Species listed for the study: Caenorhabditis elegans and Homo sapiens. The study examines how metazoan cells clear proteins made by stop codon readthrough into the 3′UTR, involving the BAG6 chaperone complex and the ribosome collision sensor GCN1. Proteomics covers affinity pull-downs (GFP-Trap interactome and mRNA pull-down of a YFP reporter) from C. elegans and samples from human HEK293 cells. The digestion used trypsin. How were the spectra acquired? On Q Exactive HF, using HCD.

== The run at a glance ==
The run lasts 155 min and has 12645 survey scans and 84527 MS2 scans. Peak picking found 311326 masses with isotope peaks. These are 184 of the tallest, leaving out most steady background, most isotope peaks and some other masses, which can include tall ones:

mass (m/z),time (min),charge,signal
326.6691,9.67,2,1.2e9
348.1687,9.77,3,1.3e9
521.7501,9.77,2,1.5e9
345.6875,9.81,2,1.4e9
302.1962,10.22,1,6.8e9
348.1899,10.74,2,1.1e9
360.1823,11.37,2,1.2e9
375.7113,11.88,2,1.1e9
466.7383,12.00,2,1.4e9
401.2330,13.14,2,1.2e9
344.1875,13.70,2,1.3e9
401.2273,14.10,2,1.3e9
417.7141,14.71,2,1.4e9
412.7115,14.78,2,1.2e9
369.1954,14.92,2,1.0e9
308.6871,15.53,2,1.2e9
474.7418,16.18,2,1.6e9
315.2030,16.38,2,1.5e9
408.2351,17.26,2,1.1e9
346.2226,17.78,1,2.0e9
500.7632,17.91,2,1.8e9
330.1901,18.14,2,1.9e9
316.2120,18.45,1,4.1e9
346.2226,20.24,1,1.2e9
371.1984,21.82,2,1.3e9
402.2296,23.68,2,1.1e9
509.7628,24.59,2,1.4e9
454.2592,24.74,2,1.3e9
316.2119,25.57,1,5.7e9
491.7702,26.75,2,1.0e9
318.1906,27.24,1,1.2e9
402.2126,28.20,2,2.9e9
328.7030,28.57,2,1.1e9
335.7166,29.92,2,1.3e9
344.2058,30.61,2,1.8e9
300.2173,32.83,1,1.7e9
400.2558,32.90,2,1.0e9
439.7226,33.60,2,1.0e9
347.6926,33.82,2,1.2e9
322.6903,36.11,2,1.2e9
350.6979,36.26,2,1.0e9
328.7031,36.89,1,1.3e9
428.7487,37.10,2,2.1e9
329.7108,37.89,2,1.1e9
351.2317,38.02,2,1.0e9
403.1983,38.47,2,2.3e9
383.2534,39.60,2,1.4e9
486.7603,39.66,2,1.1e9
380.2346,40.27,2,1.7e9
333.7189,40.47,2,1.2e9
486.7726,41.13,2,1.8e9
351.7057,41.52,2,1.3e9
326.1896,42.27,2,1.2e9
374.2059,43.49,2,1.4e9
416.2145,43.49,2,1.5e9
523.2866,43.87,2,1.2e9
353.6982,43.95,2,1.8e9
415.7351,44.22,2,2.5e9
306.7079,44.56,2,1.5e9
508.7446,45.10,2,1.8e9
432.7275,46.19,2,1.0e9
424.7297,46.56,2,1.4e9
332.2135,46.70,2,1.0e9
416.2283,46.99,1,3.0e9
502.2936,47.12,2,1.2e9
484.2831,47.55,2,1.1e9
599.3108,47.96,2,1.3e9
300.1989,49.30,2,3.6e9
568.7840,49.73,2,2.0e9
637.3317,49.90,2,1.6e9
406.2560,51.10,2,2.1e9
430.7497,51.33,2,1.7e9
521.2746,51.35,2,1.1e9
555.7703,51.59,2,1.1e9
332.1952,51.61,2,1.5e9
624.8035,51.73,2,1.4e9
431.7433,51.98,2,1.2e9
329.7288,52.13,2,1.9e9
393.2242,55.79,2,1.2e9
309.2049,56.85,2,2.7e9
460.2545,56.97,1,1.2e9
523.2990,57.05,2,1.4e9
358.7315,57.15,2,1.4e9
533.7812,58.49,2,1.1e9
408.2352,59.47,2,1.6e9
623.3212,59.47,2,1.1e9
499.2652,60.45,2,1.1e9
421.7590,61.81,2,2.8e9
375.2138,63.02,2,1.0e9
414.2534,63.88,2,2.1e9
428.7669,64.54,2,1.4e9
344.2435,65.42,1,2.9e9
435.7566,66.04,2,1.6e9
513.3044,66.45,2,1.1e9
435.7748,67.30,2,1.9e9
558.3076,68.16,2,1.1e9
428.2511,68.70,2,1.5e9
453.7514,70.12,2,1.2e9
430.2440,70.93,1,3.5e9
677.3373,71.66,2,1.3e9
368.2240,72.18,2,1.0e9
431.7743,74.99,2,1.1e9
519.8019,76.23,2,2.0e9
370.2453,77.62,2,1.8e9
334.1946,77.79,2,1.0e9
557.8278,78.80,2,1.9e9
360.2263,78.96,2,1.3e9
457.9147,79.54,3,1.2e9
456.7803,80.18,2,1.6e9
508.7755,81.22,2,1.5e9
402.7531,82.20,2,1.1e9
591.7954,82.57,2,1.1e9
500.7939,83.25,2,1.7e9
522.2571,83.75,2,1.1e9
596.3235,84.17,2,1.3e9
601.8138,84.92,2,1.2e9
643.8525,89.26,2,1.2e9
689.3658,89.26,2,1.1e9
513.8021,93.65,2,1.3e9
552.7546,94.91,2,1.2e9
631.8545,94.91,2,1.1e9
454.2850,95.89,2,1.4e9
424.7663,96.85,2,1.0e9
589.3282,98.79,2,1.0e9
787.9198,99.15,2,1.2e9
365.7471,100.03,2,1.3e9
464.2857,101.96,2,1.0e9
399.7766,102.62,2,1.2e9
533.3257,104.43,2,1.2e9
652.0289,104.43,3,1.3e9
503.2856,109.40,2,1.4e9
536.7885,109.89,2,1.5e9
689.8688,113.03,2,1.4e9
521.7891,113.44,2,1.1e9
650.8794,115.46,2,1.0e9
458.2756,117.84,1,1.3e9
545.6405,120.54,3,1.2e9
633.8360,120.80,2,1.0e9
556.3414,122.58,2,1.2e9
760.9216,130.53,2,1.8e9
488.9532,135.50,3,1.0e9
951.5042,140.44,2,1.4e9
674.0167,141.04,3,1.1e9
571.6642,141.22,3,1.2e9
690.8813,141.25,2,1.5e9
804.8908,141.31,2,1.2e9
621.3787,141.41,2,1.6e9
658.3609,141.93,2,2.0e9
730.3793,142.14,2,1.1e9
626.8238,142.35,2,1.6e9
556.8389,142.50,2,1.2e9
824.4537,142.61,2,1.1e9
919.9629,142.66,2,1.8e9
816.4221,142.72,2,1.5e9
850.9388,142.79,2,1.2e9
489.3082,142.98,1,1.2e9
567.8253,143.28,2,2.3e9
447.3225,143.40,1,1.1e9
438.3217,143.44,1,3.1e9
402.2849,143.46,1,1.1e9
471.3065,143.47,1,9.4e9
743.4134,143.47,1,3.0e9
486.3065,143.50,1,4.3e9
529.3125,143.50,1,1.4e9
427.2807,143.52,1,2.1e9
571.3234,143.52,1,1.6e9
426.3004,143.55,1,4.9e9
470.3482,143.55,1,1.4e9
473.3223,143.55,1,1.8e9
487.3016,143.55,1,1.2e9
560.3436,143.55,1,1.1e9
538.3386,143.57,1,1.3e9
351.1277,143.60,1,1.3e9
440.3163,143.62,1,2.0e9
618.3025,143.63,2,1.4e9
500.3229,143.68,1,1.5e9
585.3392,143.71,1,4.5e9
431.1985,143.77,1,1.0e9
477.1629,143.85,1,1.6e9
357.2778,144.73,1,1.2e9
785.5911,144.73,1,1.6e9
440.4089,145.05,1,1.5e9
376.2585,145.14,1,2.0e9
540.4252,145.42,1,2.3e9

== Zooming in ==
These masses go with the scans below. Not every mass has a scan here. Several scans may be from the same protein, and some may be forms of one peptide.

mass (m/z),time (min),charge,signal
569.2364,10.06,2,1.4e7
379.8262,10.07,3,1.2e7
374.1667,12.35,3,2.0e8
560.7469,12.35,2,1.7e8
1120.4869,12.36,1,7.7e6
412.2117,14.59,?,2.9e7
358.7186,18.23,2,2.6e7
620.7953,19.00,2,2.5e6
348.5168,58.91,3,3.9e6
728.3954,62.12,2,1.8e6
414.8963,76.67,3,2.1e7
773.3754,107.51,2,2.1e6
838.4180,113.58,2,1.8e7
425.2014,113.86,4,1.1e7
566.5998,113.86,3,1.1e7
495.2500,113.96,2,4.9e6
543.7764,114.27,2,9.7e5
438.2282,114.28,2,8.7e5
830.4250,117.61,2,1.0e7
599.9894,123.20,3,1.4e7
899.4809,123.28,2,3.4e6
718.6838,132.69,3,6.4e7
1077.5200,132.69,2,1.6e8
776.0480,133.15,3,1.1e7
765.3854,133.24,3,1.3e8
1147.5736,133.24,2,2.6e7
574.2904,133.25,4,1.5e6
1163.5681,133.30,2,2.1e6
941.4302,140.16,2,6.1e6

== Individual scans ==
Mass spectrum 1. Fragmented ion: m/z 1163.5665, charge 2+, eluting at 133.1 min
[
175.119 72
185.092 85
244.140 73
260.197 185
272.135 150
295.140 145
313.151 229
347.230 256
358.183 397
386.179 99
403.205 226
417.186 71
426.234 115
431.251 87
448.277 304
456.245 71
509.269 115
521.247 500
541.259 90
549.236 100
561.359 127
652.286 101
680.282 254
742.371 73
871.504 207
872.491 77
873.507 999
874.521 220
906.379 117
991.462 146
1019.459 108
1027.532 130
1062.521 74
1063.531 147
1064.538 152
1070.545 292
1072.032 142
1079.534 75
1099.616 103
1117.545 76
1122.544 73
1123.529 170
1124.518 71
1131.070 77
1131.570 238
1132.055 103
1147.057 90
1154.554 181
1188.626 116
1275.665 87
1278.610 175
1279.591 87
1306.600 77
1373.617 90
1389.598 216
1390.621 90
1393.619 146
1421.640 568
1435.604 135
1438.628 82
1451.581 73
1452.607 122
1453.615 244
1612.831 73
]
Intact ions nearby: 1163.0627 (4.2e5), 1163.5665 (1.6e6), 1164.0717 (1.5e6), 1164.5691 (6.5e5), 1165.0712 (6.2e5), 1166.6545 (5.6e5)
Candidates, best first: unknown

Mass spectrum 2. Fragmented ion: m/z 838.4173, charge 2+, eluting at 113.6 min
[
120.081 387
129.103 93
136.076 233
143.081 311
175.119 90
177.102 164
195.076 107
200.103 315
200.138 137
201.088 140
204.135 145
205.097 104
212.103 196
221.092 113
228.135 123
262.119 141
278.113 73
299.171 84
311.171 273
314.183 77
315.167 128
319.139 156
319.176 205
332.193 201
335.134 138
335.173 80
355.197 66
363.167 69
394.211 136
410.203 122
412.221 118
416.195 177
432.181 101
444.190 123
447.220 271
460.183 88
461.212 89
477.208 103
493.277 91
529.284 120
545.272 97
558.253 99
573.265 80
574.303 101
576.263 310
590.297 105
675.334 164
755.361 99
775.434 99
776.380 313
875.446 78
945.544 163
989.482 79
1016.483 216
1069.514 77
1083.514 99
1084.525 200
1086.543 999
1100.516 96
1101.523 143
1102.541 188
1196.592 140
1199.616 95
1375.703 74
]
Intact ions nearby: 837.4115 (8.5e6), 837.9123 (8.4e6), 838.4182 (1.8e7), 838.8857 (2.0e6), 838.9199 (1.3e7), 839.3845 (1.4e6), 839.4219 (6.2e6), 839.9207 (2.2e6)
Candidates, best first: no peptide assigned

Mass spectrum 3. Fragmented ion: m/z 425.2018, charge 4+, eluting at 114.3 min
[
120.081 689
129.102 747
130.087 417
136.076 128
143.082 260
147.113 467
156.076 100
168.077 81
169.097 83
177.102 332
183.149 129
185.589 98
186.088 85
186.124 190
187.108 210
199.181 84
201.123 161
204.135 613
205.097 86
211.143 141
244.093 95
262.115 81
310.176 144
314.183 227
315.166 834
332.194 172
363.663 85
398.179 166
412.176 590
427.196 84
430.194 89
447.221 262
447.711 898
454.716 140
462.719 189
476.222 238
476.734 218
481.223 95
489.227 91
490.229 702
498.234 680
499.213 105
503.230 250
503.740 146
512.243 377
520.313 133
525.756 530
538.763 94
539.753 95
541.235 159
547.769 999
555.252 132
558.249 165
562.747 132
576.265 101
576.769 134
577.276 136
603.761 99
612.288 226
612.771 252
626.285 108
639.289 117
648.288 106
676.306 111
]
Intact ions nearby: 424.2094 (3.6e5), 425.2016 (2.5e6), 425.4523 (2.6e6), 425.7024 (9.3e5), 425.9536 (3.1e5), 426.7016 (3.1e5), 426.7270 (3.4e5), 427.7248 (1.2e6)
Candidates, best first:
#1 AAGFNLPNVTVEDQGK, carrying a calcium ion in place of two protons (+37.947 Da) at an undetermined site: 0.40
Annotated peaks: 120.081 imm(F), 129.102 y1-H2O, 130.087 y1-NH3, 143.082 b2, 147.113 y1, 186.124 y2-H2O, 187.108 y2-NH3, 204.135 y2, 314.183 y3-H2O, 315.166 y3-NH3, 332.194 y3, 430.194 y4-NH3, 447.221 y4, 562.747 y10²⁺

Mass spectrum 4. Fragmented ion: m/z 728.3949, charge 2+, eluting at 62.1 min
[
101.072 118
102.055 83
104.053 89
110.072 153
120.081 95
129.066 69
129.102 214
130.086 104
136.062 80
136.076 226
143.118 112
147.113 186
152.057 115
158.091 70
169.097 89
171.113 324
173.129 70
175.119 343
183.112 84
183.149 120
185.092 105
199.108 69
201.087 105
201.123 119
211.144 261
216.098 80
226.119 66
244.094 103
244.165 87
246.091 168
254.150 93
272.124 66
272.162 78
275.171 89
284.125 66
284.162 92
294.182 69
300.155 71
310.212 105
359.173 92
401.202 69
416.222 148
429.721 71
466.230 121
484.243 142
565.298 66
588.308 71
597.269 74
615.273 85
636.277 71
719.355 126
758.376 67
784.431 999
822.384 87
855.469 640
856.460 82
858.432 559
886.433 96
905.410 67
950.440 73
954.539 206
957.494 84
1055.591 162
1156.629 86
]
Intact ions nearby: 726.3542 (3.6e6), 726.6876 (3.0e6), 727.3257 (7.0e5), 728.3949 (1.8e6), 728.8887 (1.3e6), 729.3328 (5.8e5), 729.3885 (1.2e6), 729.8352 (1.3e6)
Candidates, best first:
#1 VAETTVAPVATPSGR: 0.99
Annotated peaks: 102.055 imm(E), 143.118 a2, 158.091 y1-NH3, 171.113 b2, 175.119 y1, 272.162 a3, 300.155 b3, 401.202 b4, 416.222 y4, 484.243 b5-H2O, 588.308 y6, 784.431 y8, 855.469 y9, 954.539 y10, 1055.591 y11, 1156.629 y12

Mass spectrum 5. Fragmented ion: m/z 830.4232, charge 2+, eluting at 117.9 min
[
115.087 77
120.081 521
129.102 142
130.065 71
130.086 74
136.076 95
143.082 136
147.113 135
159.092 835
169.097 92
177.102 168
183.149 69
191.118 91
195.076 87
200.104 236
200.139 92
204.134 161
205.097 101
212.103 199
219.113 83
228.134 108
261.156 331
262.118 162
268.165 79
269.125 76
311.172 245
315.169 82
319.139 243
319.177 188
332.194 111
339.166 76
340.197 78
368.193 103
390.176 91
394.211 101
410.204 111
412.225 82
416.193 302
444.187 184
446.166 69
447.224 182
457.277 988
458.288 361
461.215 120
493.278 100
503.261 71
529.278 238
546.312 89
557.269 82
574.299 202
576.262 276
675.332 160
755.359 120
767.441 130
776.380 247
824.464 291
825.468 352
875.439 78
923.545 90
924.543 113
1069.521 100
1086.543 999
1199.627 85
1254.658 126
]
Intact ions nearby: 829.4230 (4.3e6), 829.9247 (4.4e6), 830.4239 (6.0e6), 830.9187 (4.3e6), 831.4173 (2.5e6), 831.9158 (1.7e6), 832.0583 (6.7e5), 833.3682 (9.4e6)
Candidates, best first:
#1 AAGFNLPNVTVEDQGK: 0.99
Annotated peaks: 115.087 a2, 120.081 imm(F), 129.102 y1-H2O, 130.086 y1-NH3, 143.082 b2, 147.113 y1, 200.104 b3, 204.134 y2, 311.172 int. PNV, 315.169 y3-NH3, 319.139 int. GFN, 332.194 y3, 390.176 int. AGFN, 444.187 b5-NH3, 447.224 y4, 461.215 b5, 557.269 b6-NH3, 574.299 b6, 576.262 y5, 675.332 y6, 776.380 y7, 1069.521 y10-NH3, 1086.543 y10, 1199.627 y11
Probably co-isolated: FAWGSDAVGPNVPVGGK [z=2] - 219.113 b2, 261.156 y3, 457.277 y5, 767.441 y8, 824.464 y9

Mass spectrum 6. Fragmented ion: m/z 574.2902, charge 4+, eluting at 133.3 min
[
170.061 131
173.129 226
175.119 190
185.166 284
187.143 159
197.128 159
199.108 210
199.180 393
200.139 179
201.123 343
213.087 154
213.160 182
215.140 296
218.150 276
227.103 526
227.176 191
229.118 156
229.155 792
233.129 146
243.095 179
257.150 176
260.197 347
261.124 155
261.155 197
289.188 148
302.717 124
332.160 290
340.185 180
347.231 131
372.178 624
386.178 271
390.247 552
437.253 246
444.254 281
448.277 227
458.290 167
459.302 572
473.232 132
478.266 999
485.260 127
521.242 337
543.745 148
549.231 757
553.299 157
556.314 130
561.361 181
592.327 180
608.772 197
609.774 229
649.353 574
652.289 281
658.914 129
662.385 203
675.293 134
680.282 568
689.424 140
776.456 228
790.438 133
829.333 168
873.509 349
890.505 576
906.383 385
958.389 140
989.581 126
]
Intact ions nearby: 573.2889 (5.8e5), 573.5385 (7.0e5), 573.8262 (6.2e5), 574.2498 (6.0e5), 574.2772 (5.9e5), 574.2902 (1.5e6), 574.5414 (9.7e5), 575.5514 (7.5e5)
Candidates, best first:
#1 RDNYMPEISTVDPSQLTSIK: 0.99
Annotated peaks: 260.197 y2, 340.185 int. PEI, 347.231 y3, 386.178 b3, 437.253 y8²⁺, 448.277 y4, 549.231 b4, 561.361 y5, 652.289 a5, 680.282 b5, 689.424 y6, 776.456 y7, 873.509 y8, 906.383 b7

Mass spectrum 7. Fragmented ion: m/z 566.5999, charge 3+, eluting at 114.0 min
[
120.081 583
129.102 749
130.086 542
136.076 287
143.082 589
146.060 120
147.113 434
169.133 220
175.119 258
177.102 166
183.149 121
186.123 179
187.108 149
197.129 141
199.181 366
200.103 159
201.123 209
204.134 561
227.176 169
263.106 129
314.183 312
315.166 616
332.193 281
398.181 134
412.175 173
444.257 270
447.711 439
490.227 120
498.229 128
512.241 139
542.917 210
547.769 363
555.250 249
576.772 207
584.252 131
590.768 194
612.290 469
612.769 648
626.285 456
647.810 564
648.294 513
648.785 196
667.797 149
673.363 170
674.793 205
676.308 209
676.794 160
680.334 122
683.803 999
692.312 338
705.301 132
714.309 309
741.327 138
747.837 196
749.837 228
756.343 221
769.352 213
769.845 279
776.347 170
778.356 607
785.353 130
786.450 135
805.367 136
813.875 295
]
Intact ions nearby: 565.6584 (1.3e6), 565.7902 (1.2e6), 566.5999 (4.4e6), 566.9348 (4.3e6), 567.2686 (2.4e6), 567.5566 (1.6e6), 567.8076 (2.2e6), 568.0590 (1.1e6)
Candidates, best first:
#1 AAGFNLPNVTVEDQGK and a calcium ion in place of two protons (+37.947 Da), position not fixed by the fragments: 0.40
Annotated peaks: 120.081 imm(F), 129.102 y1-H2O, 130.086 y1-NH3, 143.082 b2, 147.113 y1, 186.123 y2-H2O, 187.108 y2-NH3, 200.103 b3, 204.134 y2, 314.183 y3-H2O, 315.166 y3-NH3, 332.193 y3, 542.917 y15³⁺, 667.797 y12-NH3²⁺, 676.308 y12²⁺, 741.327 y13-NH3²⁺, 769.352 y14-H2O²⁺, 769.845 y14-NH3²⁺, 778.356 y14²⁺, 805.367 y15-NH3²⁺, 813.875 y15²⁺

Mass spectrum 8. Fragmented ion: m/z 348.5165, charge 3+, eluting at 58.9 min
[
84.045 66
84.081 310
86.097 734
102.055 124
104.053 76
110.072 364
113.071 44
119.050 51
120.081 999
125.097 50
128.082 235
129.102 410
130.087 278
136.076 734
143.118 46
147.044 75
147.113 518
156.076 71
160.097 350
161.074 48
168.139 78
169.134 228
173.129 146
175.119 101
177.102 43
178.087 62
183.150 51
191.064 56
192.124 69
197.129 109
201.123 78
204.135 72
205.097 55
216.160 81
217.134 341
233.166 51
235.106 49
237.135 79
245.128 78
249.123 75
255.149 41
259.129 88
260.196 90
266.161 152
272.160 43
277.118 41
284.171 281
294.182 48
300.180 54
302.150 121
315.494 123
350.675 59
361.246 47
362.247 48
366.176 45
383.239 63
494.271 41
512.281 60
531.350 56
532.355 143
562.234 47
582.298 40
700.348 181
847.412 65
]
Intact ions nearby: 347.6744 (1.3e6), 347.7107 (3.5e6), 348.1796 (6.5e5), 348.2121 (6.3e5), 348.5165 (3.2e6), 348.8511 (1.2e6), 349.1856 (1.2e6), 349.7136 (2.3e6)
Candidates, best first:
#1 VPFGMEVHK: 0.99
Annotated peaks: 84.045 imm(E-H2O), 84.081 imm(K-NH3), 102.055 imm(E), 104.053 imm(M), 110.072 imm(H), 120.081 imm(F), 129.102 y1-H2O, 130.087 y1-NH3, 147.113 y1, 169.134 a2, 192.124 y3²⁺, 197.129 b2, 266.161 y2-H2O, 284.171 y2, 302.150 int. PFG, 315.494 y8³⁺, 350.675 y6²⁺, 366.176 int. EVH, 383.239 y3, 494.271 y4-H2O, 512.281 y4, 562.234 int. PFGME, 700.348 y6, 847.412 y7

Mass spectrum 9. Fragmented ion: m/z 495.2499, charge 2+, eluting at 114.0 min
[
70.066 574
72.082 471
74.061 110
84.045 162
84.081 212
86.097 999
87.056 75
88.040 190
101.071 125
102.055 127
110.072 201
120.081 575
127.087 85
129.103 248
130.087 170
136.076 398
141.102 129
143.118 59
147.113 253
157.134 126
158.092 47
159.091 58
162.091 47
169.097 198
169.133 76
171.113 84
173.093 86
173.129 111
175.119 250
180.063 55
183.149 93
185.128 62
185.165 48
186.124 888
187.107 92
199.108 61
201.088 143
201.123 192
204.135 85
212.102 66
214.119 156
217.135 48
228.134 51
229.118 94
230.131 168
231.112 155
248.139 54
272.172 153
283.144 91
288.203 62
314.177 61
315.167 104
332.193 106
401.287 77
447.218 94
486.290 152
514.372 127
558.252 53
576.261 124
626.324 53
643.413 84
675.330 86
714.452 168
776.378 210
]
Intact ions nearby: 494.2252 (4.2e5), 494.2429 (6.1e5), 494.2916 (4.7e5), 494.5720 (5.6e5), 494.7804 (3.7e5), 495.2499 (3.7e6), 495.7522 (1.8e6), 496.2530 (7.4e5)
Against scan 5, this peptide measures about 670.35 Da lighter. The peaks in common include that scan's y1, y2, y3, y4, y5, y6 and y7.
Candidates, best first:
#1 NVTVEDQGK: 0.99
Annotated peaks: 72.082 imm(V), 74.061 imm(T), 84.045 imm(E-H2O), 84.081 imm(K-NH3), 87.056 a1, 88.040 imm(D), 101.071 imm(Q), 102.055 imm(E), 129.103 y1-H2O, 130.087 y1-NH3, 147.113 y1, 186.124 a2, 187.107 y2-NH3, 204.135 y2, 214.119 b2, 315.167 b3, 332.193 y3, 447.218 y4, 558.252 y5-H2O, 576.261 y5, 675.330 y6, 776.378 y7

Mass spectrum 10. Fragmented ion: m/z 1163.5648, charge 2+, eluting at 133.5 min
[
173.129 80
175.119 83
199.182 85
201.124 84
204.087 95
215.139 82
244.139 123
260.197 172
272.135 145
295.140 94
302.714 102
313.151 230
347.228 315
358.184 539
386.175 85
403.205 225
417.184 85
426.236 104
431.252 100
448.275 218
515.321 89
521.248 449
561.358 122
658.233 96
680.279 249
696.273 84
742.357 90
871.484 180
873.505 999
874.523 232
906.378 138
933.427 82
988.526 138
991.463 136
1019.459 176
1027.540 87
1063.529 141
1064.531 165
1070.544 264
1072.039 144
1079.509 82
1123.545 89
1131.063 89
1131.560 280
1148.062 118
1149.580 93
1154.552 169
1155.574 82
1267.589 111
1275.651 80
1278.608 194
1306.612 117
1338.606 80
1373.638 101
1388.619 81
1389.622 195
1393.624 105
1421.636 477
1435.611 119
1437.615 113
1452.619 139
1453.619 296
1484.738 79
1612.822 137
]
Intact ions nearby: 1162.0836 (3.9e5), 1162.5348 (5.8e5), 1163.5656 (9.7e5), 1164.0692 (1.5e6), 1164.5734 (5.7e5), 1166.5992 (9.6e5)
Candidates, best first:
#1 RDNYM(ox)P(ox)EISTVDPSQLTSIK: 0.35
Annotated peaks: 244.139 a2, 260.197 y2, 272.135 b2, 295.140 int. PSQ-H2O, 313.151 int. PSQ, 347.228 y3, 358.184 a3, 386.175 b3, 426.236 int. PSQL, 431.252 y4-NH3, 448.275 y4, 561.358 y5, 696.273 b5, 873.505 y8, 988.526 y9, 1131.560 p-CH4SO²⁺, 1154.552 p-H2O²⁺, 1338.606 b11, 1389.622 b12-CH4SO, 1435.611 b12-H2O, 1453.619 b12, 1612.822 y15-H2O

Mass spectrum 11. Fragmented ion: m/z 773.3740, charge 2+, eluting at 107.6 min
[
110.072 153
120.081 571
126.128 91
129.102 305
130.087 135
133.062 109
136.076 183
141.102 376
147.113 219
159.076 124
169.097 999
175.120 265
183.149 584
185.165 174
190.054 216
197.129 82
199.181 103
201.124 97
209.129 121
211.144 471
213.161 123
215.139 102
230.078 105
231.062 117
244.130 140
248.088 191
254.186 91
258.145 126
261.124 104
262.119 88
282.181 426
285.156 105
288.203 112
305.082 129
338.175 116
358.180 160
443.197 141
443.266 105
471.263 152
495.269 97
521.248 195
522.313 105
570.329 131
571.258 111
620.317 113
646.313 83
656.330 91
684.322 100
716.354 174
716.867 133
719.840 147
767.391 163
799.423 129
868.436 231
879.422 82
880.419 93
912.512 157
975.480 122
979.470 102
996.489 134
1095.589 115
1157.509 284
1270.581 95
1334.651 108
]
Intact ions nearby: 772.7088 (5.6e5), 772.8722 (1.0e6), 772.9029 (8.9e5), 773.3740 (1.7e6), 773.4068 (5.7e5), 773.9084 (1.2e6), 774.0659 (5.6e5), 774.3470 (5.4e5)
Candidates, best first:
#1 (ac)-M(ox)DSEILNYPIHR: 0.90
Annotated peaks: 110.072 imm(H), 136.076 imm(Y), 175.120 y1, 190.054 b1, 305.082 b2, 522.313 y4, 799.423 y6, 912.512 y7

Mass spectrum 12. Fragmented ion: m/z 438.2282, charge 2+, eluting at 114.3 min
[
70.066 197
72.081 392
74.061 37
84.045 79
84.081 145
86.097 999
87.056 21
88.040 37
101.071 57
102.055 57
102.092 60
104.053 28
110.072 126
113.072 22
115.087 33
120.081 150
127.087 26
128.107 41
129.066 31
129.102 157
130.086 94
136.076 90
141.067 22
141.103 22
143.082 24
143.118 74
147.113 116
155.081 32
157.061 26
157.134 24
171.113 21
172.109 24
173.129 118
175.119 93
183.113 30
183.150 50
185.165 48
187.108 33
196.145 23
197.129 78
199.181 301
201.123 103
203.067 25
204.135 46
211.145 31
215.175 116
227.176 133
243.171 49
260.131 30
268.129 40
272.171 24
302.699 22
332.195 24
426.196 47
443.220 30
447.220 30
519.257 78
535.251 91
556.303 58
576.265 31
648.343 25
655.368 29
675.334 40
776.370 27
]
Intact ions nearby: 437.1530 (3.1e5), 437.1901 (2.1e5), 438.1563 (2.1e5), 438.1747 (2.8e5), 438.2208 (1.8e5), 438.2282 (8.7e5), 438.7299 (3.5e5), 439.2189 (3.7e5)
Relative to scan 9, the neutral mass is about 114.04 Da lighter. Recurring here: that scan's y1, y2, y3, y4, y5, y6 and y7. Moved by the same mass: that scan's b3 to 201.123 (b2 here).
Candidates, best first:
#1 VTVEDQGK: 0.98
Annotated peaks: 72.081 imm(V), 74.061 imm(T), 84.045 imm(E-H2O), 84.081 imm(K-NH3), 88.040 imm(D), 101.071 imm(Q), 102.055 imm(E), 129.102 y1-H2O, 130.086 y1-NH3, 147.113 y1, 173.129 a2, 183.113 b2-H2O, 187.108 y2-NH3, 201.123 b2, 204.135 y2, 332.195 y3, 447.220 y4, 576.265 y5, 675.334 y6, 776.370 y7

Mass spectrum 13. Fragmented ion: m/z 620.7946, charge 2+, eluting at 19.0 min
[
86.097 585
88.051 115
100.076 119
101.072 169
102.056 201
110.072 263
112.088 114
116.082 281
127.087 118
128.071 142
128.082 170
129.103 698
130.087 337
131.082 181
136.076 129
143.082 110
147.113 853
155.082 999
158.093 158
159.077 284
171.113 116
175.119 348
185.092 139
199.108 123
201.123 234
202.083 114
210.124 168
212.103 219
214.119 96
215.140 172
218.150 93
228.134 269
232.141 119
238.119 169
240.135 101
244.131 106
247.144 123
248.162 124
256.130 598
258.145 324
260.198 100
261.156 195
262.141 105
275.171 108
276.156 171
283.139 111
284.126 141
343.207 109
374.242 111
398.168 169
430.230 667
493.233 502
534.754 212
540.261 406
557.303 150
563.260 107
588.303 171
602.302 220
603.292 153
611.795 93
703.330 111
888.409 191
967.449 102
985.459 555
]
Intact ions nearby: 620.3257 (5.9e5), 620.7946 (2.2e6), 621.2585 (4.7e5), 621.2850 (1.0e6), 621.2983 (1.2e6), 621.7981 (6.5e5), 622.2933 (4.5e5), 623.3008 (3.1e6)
Candidates, best first:
#1 PGTPGQDGTPGEK: 0.99
Annotated peaks: 101.072 imm(Q), 102.056 imm(E), 127.087 a2, 129.103 y1-H2O, 130.087 y1-NH3, 131.082 int. GT-CO, 147.113 y1, 155.082 b2, 159.077 int. GT, 171.113 int. TP-CO, 199.108 int. TP, 228.134 a3, 238.119 b3-H2O, 256.130 b3, 258.145 y2-H2O, 276.156 y2, 283.139 int. PGQ, 284.126 int. PGE, 398.168 int. PGQD, 430.230 y4, 493.233 y10²⁺, 534.754 y11-H2O²⁺, 563.260 y12-H2O²⁺, 588.303 y6, 611.795 p-H2O²⁺, 703.330 y7, 888.409 y9, 967.449 y10-H2O, 985.459 y10

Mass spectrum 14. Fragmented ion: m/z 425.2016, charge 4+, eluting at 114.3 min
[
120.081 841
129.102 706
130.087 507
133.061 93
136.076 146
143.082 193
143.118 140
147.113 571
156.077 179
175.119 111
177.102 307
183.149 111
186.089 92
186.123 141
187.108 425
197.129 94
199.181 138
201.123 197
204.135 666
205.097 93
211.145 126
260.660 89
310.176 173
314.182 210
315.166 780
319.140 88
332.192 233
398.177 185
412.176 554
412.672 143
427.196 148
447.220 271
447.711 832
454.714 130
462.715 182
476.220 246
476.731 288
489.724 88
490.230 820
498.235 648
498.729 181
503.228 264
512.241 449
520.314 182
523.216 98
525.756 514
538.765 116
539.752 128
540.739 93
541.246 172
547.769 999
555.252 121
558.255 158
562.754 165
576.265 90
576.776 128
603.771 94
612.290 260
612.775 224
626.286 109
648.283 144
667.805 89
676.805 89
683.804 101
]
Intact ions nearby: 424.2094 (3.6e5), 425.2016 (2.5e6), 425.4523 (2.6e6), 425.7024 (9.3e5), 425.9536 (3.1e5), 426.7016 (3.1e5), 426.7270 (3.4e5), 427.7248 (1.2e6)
Candidates, best first:
#1 AAGFNLPNVTVEDQGK with a calcium ion in place of two protons (+37.947 Da); the site is not settled: 0.40
Annotated peaks: 120.081 imm(F), 129.102 y1-H2O, 130.087 y1-NH3, 143.082 b2, 147.113 y1, 186.123 y2-H2O, 187.108 y2-NH3, 204.135 y2, 314.182 y3-H2O, 315.166 y3-NH3, 319.140 int. GFN, 332.192 y3, 447.220 y4, 562.754 y10²⁺, 667.805 y12-NH3²⁺

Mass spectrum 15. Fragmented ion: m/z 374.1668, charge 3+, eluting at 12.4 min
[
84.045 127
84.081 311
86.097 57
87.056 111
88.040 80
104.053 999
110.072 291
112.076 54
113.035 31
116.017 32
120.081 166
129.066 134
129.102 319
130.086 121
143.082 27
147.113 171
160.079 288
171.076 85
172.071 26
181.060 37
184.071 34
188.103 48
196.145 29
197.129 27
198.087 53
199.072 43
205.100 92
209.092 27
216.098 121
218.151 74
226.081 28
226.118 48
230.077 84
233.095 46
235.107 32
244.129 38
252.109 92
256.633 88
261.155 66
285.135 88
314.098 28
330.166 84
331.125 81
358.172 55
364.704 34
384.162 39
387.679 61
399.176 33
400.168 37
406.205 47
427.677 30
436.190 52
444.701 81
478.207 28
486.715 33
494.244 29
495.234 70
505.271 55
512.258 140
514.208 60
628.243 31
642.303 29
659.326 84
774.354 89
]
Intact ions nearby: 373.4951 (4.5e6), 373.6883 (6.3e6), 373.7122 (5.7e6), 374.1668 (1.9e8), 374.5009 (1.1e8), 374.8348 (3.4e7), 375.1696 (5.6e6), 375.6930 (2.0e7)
Candidates, best first:
#1 MTNDFHNNK: 0.99
Annotated peaks: 84.081 imm(K-NH3), 87.056 imm(N), 88.040 imm(D), 104.053 imm(M), 110.072 imm(H), 120.081 imm(F), 129.102 y1-H2O, 130.086 y1-NH3, 147.113 y1, 188.103 y3²⁺, 198.087 int. TN-H2O, 205.100 a2, 216.098 int. TN, 230.077 int. ND, 233.095 b2, 244.129 y2-NH3, 252.109 int. HN, 256.633 y4²⁺, 261.155 y2, 285.135 int. FH, 330.166 y5²⁺, 331.125 int. TND, 358.172 y3-NH3, 387.679 y6²⁺, 399.176 int. FHN, 436.190 y7-NH3²⁺, 444.701 y7²⁺, 486.715 y8-NH3²⁺, 494.244 y4-H2O, 512.258 y4, 514.208 int. NDFH, 642.303 y5-NH3, 659.326 y5, 774.354 y6

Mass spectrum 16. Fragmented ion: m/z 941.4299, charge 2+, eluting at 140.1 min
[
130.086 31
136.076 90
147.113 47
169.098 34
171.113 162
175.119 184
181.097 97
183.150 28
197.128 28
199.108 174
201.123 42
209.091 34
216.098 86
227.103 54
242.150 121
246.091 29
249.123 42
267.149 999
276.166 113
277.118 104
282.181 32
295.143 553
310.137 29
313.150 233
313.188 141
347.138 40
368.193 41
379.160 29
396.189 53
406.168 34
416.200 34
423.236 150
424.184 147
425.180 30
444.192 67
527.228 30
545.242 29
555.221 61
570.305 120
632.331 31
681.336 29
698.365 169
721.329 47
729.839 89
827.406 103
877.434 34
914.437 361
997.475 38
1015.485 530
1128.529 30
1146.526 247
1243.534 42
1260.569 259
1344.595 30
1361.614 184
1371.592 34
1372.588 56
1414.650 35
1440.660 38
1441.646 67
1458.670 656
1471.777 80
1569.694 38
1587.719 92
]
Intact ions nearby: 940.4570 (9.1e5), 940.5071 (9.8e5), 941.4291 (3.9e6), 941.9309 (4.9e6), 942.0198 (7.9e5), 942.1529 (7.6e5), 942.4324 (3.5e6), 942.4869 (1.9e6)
Candidates, best first:
#1 FFEPTNMTSEQFFTR: 0.99
Annotated peaks: 171.113 int. PT-CO, 175.119 y1, 181.097 int. PT-H2O, 199.108 int. PT, 209.091 int. EP-H2O, 216.098 int. TN, 227.103 int. EP, 246.091 int. NM, 249.123 int. FT, 267.149 a2, 276.166 y2, 277.118 int. FE, 295.143 b2, 313.150 int. PTN, 347.138 int. TNM, 396.189 a3, 423.236 y3, 424.184 b3, 444.192 int. PTNM, 545.242 int. PTNMT, 570.305 y4, 681.336 y5-NH3, 698.365 y5, 721.329 y12-NH3²⁺, 729.839 y12²⁺, 827.406 y6, 914.437 y7, 997.475 y8-H2O, 1015.485 y8, 1146.526 y9, 1243.534 y10-NH3, 1260.569 y10, 1344.595 y11-NH3, 1361.614 y11, 1440.660 y12-H2O, 1441.646 y12-NH3, 1458.670 y12, 1569.694 y13-H2O, 1587.719 y13

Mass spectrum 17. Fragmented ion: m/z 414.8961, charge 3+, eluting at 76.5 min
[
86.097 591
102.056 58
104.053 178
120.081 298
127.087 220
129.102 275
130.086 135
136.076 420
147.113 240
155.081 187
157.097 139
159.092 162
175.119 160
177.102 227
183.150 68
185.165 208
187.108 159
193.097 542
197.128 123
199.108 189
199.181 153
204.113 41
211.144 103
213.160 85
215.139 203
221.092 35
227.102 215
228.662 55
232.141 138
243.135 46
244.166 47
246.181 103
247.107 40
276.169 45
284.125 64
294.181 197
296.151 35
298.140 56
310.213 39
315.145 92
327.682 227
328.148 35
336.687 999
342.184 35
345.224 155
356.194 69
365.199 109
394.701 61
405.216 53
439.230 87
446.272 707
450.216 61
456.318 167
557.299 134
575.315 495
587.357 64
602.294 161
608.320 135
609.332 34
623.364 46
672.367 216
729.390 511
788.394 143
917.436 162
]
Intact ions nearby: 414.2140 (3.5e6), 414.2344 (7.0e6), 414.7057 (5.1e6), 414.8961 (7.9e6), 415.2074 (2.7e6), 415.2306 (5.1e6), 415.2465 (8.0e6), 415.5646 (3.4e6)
Candidates, best first:
#1 VLIEK(cm)YYTR: 0.65
#2 VIIEK(cm)YYTR: 0.10
These differ only by I and L, which have the same mass.
Annotated peaks (best match): 86.097 imm(L/I), 102.056 imm(E), 136.076 imm(Y), 175.119 y1, 185.165 a2, 213.160 b2, 276.169 y2, 394.701 y5²⁺, 439.230 y3, 450.216 y6-H2O²⁺, 602.294 y4, 788.394 y5, 917.436 y6

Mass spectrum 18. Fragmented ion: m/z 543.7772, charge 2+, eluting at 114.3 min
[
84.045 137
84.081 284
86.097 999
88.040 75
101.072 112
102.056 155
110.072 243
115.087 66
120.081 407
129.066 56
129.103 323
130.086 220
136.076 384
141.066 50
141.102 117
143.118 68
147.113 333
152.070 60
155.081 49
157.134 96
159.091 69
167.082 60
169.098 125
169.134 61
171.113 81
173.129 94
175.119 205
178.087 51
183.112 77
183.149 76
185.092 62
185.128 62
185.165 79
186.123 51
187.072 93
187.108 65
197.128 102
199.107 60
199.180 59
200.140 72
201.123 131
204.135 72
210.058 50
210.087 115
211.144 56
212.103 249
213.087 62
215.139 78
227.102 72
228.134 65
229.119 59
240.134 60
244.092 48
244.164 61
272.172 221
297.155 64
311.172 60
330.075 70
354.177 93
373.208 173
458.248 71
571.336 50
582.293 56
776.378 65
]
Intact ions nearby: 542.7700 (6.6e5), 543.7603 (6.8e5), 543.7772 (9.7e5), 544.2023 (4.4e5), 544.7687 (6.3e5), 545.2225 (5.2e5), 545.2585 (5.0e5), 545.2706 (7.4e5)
Against scan 9, this peptide measures about 97.05 Da heavier. Recurring here: that scan's y1, y2 and y7. Moved by the same mass: that scan's b2 to 311.172 (b3 here).
Candidates, best first:
#1 PNVTVEDQGK: 0.60
Annotated peaks: 84.045 imm(E-H2O), 84.081 imm(K-NH3), 88.040 imm(D), 101.072 imm(Q), 102.056 imm(E), 129.103 y1-H2O, 130.086 y1-NH3, 147.113 y1, 186.123 y2-H2O, 187.108 y2-NH3, 204.135 y2, 212.103 b2, 311.172 b3, 776.378 y7

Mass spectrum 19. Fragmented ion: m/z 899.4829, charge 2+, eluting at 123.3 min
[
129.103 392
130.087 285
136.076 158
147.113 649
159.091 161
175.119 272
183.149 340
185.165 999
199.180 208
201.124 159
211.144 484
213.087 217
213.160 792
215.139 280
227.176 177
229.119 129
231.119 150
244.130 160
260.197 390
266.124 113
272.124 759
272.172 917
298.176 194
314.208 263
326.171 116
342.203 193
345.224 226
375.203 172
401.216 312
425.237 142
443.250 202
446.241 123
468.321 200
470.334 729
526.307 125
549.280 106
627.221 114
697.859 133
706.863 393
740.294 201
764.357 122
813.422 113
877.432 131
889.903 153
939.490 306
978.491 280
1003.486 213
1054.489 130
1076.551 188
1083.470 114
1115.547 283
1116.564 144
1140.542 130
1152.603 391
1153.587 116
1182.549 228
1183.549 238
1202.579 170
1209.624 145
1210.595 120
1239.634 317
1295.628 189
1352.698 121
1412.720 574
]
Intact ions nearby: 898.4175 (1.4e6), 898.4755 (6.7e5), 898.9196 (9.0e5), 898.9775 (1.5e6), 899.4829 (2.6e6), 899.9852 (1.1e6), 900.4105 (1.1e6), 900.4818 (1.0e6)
Candidates, best first:
#1 IFNALSPIEHATIESR: 0.90
Annotated peaks: 175.119 y1, 375.203 b3, 446.241 b4, 813.422 y7, 1152.603 y10, 1239.634 y11
Probably co-isolated: GDVLPLSHTITFDEPR [z=2] - 272.124 b3, 272.172 y2, 401.216 y3, 764.357 y6, 978.491 y8, 1115.547 y9, 1202.579 y10, 1412.720 y12

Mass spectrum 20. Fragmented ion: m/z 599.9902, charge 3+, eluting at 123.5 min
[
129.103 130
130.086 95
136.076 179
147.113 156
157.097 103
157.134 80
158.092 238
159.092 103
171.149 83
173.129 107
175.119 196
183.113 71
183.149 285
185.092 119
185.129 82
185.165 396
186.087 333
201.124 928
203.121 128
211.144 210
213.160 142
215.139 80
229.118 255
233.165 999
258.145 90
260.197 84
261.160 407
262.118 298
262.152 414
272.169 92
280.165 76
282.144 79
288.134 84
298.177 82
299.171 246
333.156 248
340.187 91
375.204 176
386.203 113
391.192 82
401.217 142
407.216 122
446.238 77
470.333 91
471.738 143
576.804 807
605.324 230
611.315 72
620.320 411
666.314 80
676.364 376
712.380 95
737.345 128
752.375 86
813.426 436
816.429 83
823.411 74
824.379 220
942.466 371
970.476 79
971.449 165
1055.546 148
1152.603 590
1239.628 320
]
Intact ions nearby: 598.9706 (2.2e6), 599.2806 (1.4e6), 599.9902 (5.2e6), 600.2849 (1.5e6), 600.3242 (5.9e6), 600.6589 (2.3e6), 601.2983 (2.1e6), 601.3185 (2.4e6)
The same neutral mass as scan 19, in a different charge state and at about the same time. Recurring here: scan 19's b3, b4, y1, y7, y10 and y11.
Candidates, best first:
#1 IFNALSPIEHATIESR: 0.99
Annotated peaks: 157.097 int. SP-CO, 157.134 int. AL-CO, 158.092 y1-NH3, 173.129 int. LS-CO, 175.119 y1, 183.113 int. LS-H2O, 183.149 int. PI-CO, 185.092 int. SP, 185.129 int. AL, 186.087 int. NA, 201.124 int. LS, 211.144 int. PI, 215.139 int. TI, 233.165 a2, 261.160 b2, 262.118 int. FN, 262.152 y2, 280.165 int. LSP-H2O, 298.177 int. LSP, 299.171 int. NAL, 333.156 int. FNA, 340.187 int. PIE, 375.204 b3, 386.203 int. NALS, 391.192 y3, 407.216 y7²⁺, 446.238 b4, 471.738 y8²⁺, 576.804 y10²⁺, 605.324 y5, 611.315 y11-H2O²⁺, 620.320 y11²⁺, 676.364 y6, 712.380 y13²⁺, 813.426 y7, 942.466 y8, 1055.546 y9, 1152.603 y10, 1239.628 y11

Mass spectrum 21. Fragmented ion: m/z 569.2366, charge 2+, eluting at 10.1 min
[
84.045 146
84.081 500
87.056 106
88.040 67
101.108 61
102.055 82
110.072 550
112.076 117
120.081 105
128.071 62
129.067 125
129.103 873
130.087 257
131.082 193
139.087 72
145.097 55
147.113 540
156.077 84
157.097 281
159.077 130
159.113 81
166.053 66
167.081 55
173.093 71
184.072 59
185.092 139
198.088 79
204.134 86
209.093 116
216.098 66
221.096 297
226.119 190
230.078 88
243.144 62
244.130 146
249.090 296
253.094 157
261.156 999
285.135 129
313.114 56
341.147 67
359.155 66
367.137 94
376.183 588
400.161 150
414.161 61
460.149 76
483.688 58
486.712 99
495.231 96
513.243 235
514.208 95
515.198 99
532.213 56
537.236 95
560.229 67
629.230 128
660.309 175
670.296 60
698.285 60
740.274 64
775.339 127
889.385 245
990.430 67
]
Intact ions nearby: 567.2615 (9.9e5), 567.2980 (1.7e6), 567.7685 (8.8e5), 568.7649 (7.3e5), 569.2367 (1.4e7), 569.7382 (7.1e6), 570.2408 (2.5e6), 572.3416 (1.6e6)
Candidates, best first:
#1 M(ox)TNDFHN(deam)NK: 0.98
Annotated peaks: 84.081 imm(K-NH3), 87.056 imm(N), 88.040 imm(D), 101.108 imm(K), 110.072 imm(H), 120.081 imm(F), 129.103 y1-H2O, 130.087 y1-NH3, 147.113 y1, 185.092 b2-CH4SO, 198.088 int. TN-H2O, 216.098 int. TN, 221.096 a2, 230.078 int. ND, 243.144 y2-H2O, 244.130 y2-NH3, 249.090 b2, 253.094 int. HN(deam), 261.156 y2, 285.135 int. FH, 359.155 y3-NH3, 367.137 int. HN(deam)N, 376.183 y3, 400.161 int. DFH, 414.161 b4-CH4SO, 460.149 b4-H2O, 486.712 y8-H2O²⁺, 495.231 y4-H2O, 513.243 y4, 514.208 int. NDFH, 537.236 p-CH4SO²⁺, 560.229 p-H2O²⁺, 660.309 y5, 698.285 b6-CH4SO, 775.339 y6, 889.385 y7, 990.430 y8

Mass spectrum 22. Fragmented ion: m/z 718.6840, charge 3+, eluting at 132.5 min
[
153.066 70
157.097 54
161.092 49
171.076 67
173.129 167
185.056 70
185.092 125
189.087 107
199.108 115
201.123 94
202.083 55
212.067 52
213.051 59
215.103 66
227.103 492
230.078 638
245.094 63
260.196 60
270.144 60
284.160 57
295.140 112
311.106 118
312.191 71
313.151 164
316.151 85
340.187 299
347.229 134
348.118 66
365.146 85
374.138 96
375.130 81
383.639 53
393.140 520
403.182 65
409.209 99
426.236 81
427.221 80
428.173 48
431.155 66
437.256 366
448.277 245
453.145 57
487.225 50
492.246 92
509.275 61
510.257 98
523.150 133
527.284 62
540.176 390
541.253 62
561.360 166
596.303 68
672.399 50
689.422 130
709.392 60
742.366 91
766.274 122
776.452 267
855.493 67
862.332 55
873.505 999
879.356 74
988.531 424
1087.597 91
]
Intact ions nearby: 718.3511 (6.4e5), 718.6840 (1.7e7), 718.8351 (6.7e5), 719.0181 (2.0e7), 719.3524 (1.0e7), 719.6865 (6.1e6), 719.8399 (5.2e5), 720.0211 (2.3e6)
Against scan 6, the neutral mass is about 140.10 Da lighter. Shared peaks include scan 6's y2, y3, y4, y5, y6, y7, y8 and y8²⁺. Shifted by that mass: that scan's b5 to 540.176 (b4 here), b7 to 766.274 (b6 here).
Candidates, best first:
#1 DNYM(ox)PEISTVDPSQLTSIK: 0.99
Annotated peaks: 157.097 int. PS-CO, 161.092 int. ST-CO, 171.076 int. ST-H2O, 173.129 int. IS-CO, 185.092 int. PS, 189.087 int. ST, 199.108 int. PE-CO, 201.123 int. IS, 202.083 a2, 212.067 b2-H2O, 213.051 b2-NH3, 215.103 int. VD, 227.103 int. PE, 230.078 b2, 245.094 int. M(ox)P, 260.196 y2, 295.140 int. PSQ-H2O, 311.106 int. YM(ox), 313.151 int. PSQ, 316.151 int. TVD, 340.187 int. PEI, 347.229 y3, 365.146 a3, 374.138 int. M(ox)PE, 375.130 b3-H2O, 393.140 b3, 403.182 int. STVD, 426.236 int. PSQL, 427.221 int. PEIS, 437.256 y8²⁺, 448.277 y4, 487.225 int. M(ox)PEI, 523.150 b4-NH3, 527.284 int. PSQLT, 540.176 b4, 561.360 y5, 672.399 y6-NH3, 689.422 y6, 766.274 b6, 776.452 y7, 855.493 y8-H2O, 862.332 b7-NH3, 873.505 y8, 879.356 b7, 988.531 y9, 1087.597 y10

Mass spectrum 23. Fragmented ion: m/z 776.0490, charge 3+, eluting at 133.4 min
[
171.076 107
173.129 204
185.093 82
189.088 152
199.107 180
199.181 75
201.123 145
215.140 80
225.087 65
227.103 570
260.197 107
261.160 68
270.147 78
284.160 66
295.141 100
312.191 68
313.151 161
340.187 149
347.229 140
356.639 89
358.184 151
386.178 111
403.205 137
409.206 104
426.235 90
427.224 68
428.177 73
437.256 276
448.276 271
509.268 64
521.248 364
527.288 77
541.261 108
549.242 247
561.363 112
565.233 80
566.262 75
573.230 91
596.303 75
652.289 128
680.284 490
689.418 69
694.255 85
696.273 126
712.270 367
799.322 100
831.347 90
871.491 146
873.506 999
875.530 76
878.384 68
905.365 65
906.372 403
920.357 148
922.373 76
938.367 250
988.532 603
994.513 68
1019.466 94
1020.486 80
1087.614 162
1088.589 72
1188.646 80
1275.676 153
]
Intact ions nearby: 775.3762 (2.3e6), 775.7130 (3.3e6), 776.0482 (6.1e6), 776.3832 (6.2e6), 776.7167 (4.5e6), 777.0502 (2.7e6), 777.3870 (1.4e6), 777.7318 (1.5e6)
Compared with scan 6, the neutral mass is about 31.99 Da heavier. Shared peaks include scan 6's b4, y2, y3, y4, y5, y6, y8 and y8²⁺. Shifted by that mass: that scan's b5 to 712.270, b7 to 938.367.
Candidates, best first:
#1 RDNYM(diox)PEISTVDPSQLTSIK: 0.90
Annotated peaks: 171.076 int. ST-H2O, 173.129 int. IS-CO, 185.093 int. PS, 189.088 int. ST, 199.107 int. PE-CO, 201.123 int. IS, 215.140 int. LT, 227.103 int. PE, 260.197 y2, 295.141 int. PSQ-H2O, 313.151 int. PSQ, 340.187 int. PEI, 347.229 y3, 356.639 b5²⁺, 358.184 a3, 386.178 b3, 426.235 int. PSQL, 428.177 int. DPSQ, 437.256 y8²⁺, 448.276 y4, 521.248 a4, 549.242 b4, 561.363 y5, 689.418 y6, 694.255 b5-H2O, 712.270 b5, 873.506 y8, 920.357 b7-H2O, 938.367 b7, 988.532 y9, 1188.646 y11, 1275.676 y12

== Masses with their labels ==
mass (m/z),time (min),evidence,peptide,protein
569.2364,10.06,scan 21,M(ox)TNDFHN(deam)NK,rps-17
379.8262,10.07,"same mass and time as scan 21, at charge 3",M(ox)TNDFHN(deam)NK,rps-17
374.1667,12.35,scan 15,MTNDFHNNK,rps-17
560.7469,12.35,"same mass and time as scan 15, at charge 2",MTNDFHNNK,rps-17
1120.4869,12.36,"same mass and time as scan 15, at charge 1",MTNDFHNNK,rps-17
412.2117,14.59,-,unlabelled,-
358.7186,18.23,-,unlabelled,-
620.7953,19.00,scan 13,PGTPGQDGTPGEK,dpy-4
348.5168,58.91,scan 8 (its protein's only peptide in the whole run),VPFGMEVHK,wrt-5 (rests on one peptide)
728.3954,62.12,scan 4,VAETTVAPVATPSGR,attf-2
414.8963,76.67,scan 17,VLIEK(cm)YYTR (uncertain),"rps-17 (or a close relative), if the peptide is right"
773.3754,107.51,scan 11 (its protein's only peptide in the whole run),(ac)-M(ox)DSEILNYPIHR,K Homology domain-containing protein (A0A1X7RBI4) (rests on one peptide)
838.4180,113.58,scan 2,unlabelled,-
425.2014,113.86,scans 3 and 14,AAGFNLPNVTVEDQGK with a calcium ion in place of two protons (+37.947 Da) (unlocalised) (only a guess),"rps-17, if the peptide is right"
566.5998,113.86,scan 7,"AAGFNLPNVTVEDQGK plus a calcium ion in place of two protons (+37.947 Da), site not determined (only a guess)","rps-17, if the peptide is right"
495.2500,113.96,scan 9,NVTVEDQGK,rps-17
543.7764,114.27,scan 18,PNVTVEDQGK (uncertain),"rps-17, if the peptide is right"
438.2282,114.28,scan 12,VTVEDQGK,rps-17
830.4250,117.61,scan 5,AAGFNLPNVTVEDQGK,rps-17
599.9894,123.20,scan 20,IFNALSPIEHATIESR,apa-2
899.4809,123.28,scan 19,IFNALSPIEHATIESR,apa-2
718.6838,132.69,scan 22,DNYM(ox)PEISTVDPSQLTSIK,rps-17
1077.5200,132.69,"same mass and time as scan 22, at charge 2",DNYM(ox)PEISTVDPSQLTSIK,rps-17
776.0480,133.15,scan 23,RDNYM(diox)PEISTVDPSQLTSIK,rps-17
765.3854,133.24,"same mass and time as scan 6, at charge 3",RDNYMPEISTVDPSQLTSIK,rps-17
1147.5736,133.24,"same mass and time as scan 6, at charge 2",RDNYMPEISTVDPSQLTSIK,rps-17
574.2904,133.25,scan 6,RDNYMPEISTVDPSQLTSIK,rps-17
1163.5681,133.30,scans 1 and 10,RDNYM(ox)P(ox)EISTVDPSQLTSIK (only a guess),"rps-17, if the peptide is right"
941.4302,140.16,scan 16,FFEPTNMTSEQFFTR,apa-2

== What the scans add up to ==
- Scans 5, 6, 9, 12, 15, 21, 22 and 23: 6 peptides of Small ribosomal subunit protein eS17 (rps-17, O01692). These scans cover residues 24-32, 81-100 and 111-126 of its 130 residues. Scans 3, 7, 10, 14, 17 and 18 may belong here too.
- Scans 16, 19 and 20: 2 peptides of AP-2 complex subunit alpha (apa-2, Q22601). These scans cover residues 812-826 and 840-855 of its 925 residues.